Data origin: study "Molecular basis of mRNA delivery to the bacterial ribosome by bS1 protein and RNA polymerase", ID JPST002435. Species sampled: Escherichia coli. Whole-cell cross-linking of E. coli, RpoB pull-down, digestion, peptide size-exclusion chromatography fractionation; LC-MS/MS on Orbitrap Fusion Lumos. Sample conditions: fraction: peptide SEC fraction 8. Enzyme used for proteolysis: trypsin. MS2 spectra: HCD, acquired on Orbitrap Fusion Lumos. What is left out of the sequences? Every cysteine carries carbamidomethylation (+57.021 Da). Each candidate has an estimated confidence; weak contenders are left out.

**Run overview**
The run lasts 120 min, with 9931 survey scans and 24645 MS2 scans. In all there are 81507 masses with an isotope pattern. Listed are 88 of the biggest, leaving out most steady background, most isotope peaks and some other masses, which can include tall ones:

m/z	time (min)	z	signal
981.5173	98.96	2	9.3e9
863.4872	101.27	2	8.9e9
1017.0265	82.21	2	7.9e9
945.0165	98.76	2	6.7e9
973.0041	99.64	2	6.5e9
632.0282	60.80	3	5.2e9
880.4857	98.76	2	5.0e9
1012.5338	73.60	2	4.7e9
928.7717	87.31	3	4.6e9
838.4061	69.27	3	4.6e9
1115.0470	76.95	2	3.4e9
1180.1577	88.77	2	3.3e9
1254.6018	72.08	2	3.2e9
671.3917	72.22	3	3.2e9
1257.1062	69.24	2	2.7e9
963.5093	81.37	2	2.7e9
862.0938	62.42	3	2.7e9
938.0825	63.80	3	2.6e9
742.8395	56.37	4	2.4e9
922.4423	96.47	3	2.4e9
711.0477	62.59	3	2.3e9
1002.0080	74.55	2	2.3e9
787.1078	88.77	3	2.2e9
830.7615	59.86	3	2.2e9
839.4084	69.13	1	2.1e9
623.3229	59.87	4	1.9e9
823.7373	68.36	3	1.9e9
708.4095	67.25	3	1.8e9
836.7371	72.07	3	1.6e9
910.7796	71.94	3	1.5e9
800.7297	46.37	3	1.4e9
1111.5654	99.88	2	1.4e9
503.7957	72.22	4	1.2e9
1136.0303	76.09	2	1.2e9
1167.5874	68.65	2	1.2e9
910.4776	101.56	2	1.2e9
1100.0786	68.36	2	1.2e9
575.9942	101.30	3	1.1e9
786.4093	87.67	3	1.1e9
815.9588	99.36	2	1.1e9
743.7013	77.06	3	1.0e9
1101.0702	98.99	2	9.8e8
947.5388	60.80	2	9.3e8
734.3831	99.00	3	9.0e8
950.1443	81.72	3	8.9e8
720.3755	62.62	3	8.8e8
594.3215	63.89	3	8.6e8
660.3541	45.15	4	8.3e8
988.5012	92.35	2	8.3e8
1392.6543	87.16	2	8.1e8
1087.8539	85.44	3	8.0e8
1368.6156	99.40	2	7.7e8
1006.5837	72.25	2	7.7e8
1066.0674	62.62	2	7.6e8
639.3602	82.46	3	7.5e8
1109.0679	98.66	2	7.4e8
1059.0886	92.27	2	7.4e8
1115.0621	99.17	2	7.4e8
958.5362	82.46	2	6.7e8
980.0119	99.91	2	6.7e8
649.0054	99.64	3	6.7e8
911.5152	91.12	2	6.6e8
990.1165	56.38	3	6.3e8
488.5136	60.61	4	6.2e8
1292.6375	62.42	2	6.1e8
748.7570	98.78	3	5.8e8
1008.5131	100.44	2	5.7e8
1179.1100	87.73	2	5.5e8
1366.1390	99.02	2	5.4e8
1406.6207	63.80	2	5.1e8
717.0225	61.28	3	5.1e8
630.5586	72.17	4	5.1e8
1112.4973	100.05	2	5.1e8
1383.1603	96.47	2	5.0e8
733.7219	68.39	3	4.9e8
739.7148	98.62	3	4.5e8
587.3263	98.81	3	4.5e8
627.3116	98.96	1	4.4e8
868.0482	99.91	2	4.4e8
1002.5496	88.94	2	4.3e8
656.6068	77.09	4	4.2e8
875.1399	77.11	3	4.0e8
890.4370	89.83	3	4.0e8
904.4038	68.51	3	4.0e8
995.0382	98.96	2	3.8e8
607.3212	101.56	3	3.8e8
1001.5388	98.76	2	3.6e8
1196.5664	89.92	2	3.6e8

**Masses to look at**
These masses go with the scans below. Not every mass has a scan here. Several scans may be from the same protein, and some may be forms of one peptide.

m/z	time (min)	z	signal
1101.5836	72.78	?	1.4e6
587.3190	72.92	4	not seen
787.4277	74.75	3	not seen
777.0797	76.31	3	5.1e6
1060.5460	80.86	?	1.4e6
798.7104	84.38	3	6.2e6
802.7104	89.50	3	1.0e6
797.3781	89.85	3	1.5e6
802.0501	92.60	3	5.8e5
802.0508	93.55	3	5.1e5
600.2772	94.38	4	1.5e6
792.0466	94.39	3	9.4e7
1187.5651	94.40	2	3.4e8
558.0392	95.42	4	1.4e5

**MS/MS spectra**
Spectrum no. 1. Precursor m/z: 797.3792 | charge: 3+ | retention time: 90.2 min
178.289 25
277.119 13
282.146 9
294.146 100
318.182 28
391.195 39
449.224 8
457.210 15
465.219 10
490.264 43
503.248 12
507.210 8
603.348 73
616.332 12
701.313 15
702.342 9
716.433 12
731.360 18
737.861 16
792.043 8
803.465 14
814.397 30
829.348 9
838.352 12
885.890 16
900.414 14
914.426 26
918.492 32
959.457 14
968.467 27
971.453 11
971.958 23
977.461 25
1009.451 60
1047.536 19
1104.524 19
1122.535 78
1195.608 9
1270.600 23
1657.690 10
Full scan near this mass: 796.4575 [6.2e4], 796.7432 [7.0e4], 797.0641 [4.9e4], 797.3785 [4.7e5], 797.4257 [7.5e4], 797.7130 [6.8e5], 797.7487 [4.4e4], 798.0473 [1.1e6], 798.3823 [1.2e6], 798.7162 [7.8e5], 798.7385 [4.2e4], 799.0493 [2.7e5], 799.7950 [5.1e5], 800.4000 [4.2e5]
Peak assignments: y3 = 391.195, y4 = 490.264, y5 = 603.348, y6 = 716.433, y7 = 803.465, y8 = 918.492, y9 = 1047.536, b3 = 318.182, b4 = 465.219
Rank 1: VAFM[+15.9949]PWNGYNFEDSILVSER (prob. 0.85)
From: DNA-directed RNA polymerase subunit beta (rpoB, P0A8V4)

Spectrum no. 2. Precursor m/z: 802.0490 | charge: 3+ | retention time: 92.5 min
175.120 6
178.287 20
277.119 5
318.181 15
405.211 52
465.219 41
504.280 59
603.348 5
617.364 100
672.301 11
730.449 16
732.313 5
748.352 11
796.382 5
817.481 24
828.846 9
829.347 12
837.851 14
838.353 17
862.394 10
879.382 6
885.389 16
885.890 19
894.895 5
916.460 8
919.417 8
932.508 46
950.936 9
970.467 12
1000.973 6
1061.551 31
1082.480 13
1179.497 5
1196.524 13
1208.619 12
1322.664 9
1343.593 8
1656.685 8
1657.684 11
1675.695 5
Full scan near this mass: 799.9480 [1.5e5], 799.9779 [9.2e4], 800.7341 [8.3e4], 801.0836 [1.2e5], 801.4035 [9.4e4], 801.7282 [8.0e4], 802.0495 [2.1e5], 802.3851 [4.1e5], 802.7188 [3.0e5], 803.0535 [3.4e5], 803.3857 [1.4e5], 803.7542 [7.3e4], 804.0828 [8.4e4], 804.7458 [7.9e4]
Relative to scan 1, the neutral mass is about 14.01 Da heavier. Recurring here: that scan's b3 and b4. Moved by the same mass: that scan's y3 to 405.211, y4 to 504.280, y5 to 617.364, y6 to 730.449, y7 to 817.481.
Peak assignments: y1 = 175.120, y3 = 405.211, y4 = 504.280, y5 = 617.364, y6 = 730.449, y7 = 817.481, y8 = 932.508, y9 = 1061.551, y10 = 1208.619, y11 = 1322.664, y16 2+ = 970.467, b3 = 318.181, b4 = 465.219, b6 = 748.352, b7 = 862.394, b8 = 919.417, b9 = 1082.480, b10 = 1196.524, b11 = 1343.593, b10-NH3 = 1179.497, b14-H2O = 1656.685, precursor-NH3 3+ = 796.382, internal-FE = 277.119, internal-PWNGYN = 732.313, b14-H2O M+1 = 1657.684
Rank 1: VAFM[+15.9949]PWNGYNFEDSILVSE[+14.0157]R (prob. 0.80)
From: DNA-directed RNA polymerase subunit beta (rpoB, P0A8V4), if the peptide is right

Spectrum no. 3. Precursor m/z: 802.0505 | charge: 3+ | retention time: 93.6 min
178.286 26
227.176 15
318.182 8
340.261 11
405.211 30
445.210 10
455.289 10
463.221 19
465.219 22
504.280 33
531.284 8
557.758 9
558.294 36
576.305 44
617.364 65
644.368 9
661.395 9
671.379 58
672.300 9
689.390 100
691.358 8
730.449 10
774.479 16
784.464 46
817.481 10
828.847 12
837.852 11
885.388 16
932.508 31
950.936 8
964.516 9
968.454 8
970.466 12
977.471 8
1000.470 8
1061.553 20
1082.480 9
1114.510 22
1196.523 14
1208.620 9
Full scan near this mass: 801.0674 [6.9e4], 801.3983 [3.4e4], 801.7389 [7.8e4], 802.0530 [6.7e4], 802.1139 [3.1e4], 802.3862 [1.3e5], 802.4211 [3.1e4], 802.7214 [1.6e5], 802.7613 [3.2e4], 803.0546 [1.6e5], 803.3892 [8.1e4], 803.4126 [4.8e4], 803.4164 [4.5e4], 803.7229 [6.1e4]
Relative to scan 1, the neutral mass is about 14.01 Da heavier. The peaks in common include that scan's b3 and b4. Moved by the same mass: that scan's y3 to 405.211, y4 to 504.280, y5 to 617.364, y6 to 730.449, y7 to 817.481.
Peak assignments: y3 = 405.211, y4 = 504.280, y5 = 617.364, y6 = 730.449, y7 = 817.481, y8 = 932.508, y9 = 1061.553, y9 2+ = 531.284, y10 = 1208.620, y16 2+ = 970.466, b3 = 318.182, b4 = 465.219, b9 = 1082.480, b10 = 1196.523
Rank 1: VAFM[+15.9949]PWNGYNFEDSILVSE[+14.0157]R (prob. 0.80)
From: DNA-directed RNA polymerase subunit beta (rpoB, P0A8V4), if the peptide is right

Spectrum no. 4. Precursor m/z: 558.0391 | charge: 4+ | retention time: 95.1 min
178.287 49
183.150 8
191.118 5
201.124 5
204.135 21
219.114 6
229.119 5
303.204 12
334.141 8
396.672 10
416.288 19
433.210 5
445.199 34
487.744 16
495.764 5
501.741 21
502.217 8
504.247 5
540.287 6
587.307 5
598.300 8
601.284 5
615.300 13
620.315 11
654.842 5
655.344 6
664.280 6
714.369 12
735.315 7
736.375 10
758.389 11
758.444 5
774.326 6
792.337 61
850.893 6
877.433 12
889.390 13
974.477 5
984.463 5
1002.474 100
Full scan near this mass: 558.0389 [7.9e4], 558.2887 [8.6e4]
Peak assignments: y2 = 204.135, y3 = 303.204, y4 = 416.288, y8 = 758.444, y13 2+ = 620.315, y15 2+ = 758.389, b2 = 229.119, b4 = 445.199, b5 = 502.217, b6 = 615.300, b7 = 714.369, b8 = 877.433, a2 = 201.124, a6 = 587.307
Rank 1: LDESGIVYIGAEVTGGDILVGK + an aluminium ion in place of three protons (+23.958 Da) (site open) (prob. 0.90)
From: DNA-directed RNA polymerase subunit beta (rpoB, P0A8V4)

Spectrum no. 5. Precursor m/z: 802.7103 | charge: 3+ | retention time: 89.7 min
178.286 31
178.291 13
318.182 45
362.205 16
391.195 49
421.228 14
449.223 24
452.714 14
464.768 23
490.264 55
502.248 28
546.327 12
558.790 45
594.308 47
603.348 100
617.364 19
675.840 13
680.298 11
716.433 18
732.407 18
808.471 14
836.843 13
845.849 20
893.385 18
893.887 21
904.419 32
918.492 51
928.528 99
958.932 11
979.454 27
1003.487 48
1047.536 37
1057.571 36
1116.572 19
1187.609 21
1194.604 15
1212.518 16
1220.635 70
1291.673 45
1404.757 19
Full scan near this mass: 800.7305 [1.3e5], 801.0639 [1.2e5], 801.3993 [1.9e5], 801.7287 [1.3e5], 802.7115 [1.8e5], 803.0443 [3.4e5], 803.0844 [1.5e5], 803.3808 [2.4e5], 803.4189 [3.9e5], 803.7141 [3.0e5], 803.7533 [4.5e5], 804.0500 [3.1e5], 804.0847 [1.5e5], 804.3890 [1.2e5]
Peak assignments: y3 = 391.195, y4 = 490.264, y5 = 603.348, y6 = 716.433, y8 = 918.492, y9 = 1047.536, y10 = 1194.604, y16 2+ = 979.454, b3 = 318.182, b4 = 449.223, b10 = 1212.518, a4 = 421.228
Rank 1: VAFMPW[+31.9898]NGYNFEDSILVSER (prob. 0.35)
From: DNA-directed RNA polymerase subunit beta (rpoB, P0A8V4), if the peptide is right

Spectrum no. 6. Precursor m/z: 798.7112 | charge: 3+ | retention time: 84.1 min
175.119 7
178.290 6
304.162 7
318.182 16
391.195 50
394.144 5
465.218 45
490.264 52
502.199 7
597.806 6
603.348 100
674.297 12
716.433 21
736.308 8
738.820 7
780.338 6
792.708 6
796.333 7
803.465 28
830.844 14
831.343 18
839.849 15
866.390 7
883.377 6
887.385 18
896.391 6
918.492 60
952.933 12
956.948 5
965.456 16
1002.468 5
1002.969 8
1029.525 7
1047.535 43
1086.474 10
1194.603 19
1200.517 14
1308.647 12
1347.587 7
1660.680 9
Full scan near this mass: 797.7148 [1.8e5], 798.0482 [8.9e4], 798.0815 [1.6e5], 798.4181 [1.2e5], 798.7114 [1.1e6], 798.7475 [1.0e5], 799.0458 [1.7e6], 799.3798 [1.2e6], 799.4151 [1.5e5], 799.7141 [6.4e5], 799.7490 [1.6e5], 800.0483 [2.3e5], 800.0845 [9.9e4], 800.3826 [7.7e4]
Compared with scan 1, this peptide measures about 4.00 Da heavier. Shared peaks include that scan's b4, y3, y4, y5, y6, y7, y8 and y9.
Peak assignments: y1 = 175.119, y2 = 304.162, y3 = 391.195, y4 = 490.264, y5 = 603.348, y6 = 716.433, y7 = 803.465, y8 = 918.492, y9 = 1047.535, y10 = 1194.603, y10 2+ = 597.806, y11 = 1308.647, y16 2+ = 965.456, b3 = 318.182, b4 = 465.218, b7 = 866.390, b9 = 1086.474, b10 = 1200.517, b11 = 1347.587, y9-H2O = 1029.525, y16-NH3 2+ = 956.948, b14-H2O = 1660.680, precursor-H2O 3+ = 792.708, internal-PW[+3.9949]NGYN = 736.308
Rank 1: VAFM[+15.9949]PW[+3.9949]NGYNFEDSILVSER (prob. 0.85)
From: DNA-directed RNA polymerase subunit beta (rpoB, P0A8V4)

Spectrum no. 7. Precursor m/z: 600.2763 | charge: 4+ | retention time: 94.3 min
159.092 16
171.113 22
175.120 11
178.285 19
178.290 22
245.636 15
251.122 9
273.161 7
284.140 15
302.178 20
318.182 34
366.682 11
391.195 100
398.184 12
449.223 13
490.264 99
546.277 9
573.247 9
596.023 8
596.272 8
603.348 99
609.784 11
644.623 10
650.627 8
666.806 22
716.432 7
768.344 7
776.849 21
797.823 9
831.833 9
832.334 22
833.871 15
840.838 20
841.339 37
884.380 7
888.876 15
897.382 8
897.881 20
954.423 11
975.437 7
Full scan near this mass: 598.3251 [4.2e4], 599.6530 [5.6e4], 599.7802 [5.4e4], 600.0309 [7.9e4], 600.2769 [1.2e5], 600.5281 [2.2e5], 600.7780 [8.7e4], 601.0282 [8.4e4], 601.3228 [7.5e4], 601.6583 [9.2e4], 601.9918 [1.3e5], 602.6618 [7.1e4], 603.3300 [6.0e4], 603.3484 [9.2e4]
Relative to scan 1, this peptide measures about 7.96 Da heavier. Shared peaks include that scan's b3, y3, y4, y5 and y6.
Peak assignments: y1 = 175.120, y3 = 391.195, y4 = 490.264, y4 2+ = 245.636, y5 = 603.348, y5 2+ = 302.178, y6 = 716.432, y10 2+ = 609.784, y11 2+ = 666.806, y13 2+ = 776.849, y14 2+ = 833.871, y16 2+ = 975.437, b2 = 171.113, b3 = 318.182, b4 = 449.223, b5 = 546.277, precursor-NH3 4+ = 596.023, internal-PW = 284.140, internal-PWN = 398.184, immonium W = 159.092, precursor-NH3 4+ M+1 = 596.272
Rank 1: VAFMPWNGYNFEDSILVSER + an aluminium ion in place of three protons (+23.958 Da) (site open) (prob. 0.90)
From: DNA-directed RNA polymerase subunit beta (rpoB, P0A8V4)

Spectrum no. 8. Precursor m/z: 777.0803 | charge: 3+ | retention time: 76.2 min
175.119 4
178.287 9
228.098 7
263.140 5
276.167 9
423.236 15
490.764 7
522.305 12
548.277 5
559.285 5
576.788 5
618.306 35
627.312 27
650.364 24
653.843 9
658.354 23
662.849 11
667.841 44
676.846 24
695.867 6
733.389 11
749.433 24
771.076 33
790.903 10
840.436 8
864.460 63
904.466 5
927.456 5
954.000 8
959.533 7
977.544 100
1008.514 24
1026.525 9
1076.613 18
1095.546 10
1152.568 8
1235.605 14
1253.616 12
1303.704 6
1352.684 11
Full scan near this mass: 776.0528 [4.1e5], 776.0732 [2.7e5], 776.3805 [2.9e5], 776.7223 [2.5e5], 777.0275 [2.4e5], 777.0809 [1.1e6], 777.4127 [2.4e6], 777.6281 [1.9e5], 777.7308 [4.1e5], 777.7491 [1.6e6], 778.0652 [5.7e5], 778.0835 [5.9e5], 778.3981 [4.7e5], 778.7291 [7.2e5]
Peak assignments: y1 = 175.119, y2 = 276.167, y3 = 423.236, y4 = 522.305, y5 = 650.364, y6 = 749.433, y7 = 864.460, y8 = 977.544, y9 = 1076.613, b5 = 559.285, b6 = 658.354, b10 = 1008.514, b11 = 1095.546, b11 2+ = 548.277, b12 = 1152.568, b12 2+ = 576.788, b13 = 1253.616, b13 2+ = 627.312, b14 = 1352.684, b14 2+ = 676.846, b15 2+ = 733.389, b16 2+ = 790.903, b17 2+ = 840.436, b18 2+ = 904.466, b19 2+ = 954.000, y8-H2O = 959.533, y12-H2O = 1303.704, b13-H2O = 1235.605, b13-H2O 2+ = 618.306, b14-H2O 2+ = 667.841, precursor-H2O 3+ = 771.076
Rank 1: DSSLRVPN[-17.0265]GVSGTVIDVQVFTR (prob. 0.70)
From: DNA-directed RNA polymerase subunit beta (rpoB, P0A8V4), if the peptide is right

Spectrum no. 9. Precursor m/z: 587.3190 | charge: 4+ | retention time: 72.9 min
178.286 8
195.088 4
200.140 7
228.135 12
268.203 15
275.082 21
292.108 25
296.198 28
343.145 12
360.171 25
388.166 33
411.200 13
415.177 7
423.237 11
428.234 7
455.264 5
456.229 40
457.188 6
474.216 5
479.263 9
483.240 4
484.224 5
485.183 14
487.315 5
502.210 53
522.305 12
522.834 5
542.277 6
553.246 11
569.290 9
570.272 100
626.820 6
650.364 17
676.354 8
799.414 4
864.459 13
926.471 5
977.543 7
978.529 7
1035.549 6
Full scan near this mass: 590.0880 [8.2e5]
Peak assignments: y3 = 423.237, y4 = 522.305, y5 = 650.364, y7 = 864.459, y8 = 977.543, b9 = 926.471, b16 2+ = 799.414, b13-H2O 2+ = 626.820, b14-H2O 2+ = 676.354
Rank 1: DSSLRVPNGVSGTVIDVQVFTR (prob. 0.90)
From: DNA-directed RNA polymerase subunit beta (rpoB, P0A8V4)

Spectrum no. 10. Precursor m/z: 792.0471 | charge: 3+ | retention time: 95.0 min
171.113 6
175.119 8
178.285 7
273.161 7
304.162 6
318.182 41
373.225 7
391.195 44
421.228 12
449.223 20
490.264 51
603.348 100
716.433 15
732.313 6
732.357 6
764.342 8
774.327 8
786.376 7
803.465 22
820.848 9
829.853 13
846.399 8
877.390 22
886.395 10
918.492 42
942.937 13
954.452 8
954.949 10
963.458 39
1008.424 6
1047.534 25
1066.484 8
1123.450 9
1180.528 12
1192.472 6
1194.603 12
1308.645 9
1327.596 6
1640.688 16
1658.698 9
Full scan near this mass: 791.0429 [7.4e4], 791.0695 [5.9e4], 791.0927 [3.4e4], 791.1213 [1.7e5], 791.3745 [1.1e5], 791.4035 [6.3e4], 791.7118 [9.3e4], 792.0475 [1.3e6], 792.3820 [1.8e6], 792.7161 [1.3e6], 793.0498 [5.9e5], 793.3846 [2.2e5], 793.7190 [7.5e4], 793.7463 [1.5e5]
Against scan 1, the neutral mass is about 16.00 Da lighter. Shared peaks include that scan's b3, y3, y4, y5, y6, y7, y8 and y9. Moved by the same mass: that scan's b4 to 449.223.
Peak assignments: y1 = 175.119, y2 = 304.162, y3 = 391.195, y4 = 490.264, y5 = 603.348, y6 = 716.433, y7 = 803.465, y8 = 918.492, y9 = 1047.534, y10 = 1194.603, y11 = 1308.645, y16 2+ = 963.458, b2 = 171.113, b3 = 318.182, b4 = 449.223, b6 = 732.357, b7 = 846.399, b9 = 1066.484, b10 = 1180.528, b11 = 1327.596, b14 = 1658.698, y16-H2O 2+ = 954.452, y16-NH3 2+ = 954.949, b8-NH3 = 886.395, b14-H2O = 1640.688, a4 = 421.228, precursor-NH3 3+ = 786.376, internal-PWNGYN = 732.313
Rank 1: VAFMPWNGYNFEDSILVSER (prob. 0.99)
From: DNA-directed RNA polymerase subunit beta (rpoB, P0A8V4)

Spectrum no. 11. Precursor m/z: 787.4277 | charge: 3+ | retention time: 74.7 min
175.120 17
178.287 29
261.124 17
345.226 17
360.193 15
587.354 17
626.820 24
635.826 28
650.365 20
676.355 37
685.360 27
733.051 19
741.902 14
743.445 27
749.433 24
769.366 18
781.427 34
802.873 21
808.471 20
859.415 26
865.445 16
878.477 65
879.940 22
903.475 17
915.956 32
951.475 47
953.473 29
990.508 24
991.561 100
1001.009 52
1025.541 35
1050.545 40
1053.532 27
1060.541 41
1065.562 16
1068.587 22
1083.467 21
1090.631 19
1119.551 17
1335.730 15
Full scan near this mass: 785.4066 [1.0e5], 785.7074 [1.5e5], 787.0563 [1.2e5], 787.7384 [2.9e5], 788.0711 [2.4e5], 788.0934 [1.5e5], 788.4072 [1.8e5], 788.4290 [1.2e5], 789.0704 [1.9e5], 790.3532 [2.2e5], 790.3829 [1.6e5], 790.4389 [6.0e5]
Peak assignments: no ion series assigned
Rank 1: none found

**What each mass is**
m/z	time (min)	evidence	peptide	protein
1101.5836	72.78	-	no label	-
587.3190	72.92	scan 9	DSSLRVPNGVSGTVIDVQVFTR	rpoB
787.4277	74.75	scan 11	no label	-
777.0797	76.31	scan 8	DSSLRVPN[-17.0265]GVSGTVIDVQVFTR (uncertain)	rpoB, if the peptide is right
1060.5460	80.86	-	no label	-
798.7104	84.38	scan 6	VAFM[+15.9949]PW[+3.9949]NGYNFEDSILVSER	rpoB
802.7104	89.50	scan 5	VAFMPW[+31.9898]NGYNFEDSILVSER (only a guess)	rpoB, if the peptide is right
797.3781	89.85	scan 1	VAFM[+15.9949]PWNGYNFEDSILVSER	rpoB
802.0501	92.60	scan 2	VAFM[+15.9949]PWNGYNFEDSILVSE[+14.0157]R (uncertain)	rpoB, if the peptide is right
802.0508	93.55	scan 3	VAFM[+15.9949]PWNGYNFEDSILVSE[+14.0157]R (uncertain)	rpoB, if the peptide is right
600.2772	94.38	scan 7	VAFMPWNGYNFEDSILVSER with an aluminium ion in place of three protons (+23.958 Da); the site is not settled	rpoB
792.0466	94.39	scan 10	VAFMPWNGYNFEDSILVSER	rpoB
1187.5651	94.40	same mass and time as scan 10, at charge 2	VAFMPWNGYNFEDSILVSER	rpoB
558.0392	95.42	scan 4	LDESGIVYIGAEVTGGDILVGK with an aluminium ion in place of three protons (+23.958 Da); the site is not settled	rpoB

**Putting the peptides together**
- Scans 1, 4, 6, 7, 9 and 10: 3 peptides of DNA-directed RNA polymerase subunit beta (rpoB, P0A8V4). These scans cover residues 802-821, 865-886 and 915-936 of its 1342 residues. Scans 2, 3, 5 and 8 may belong here too.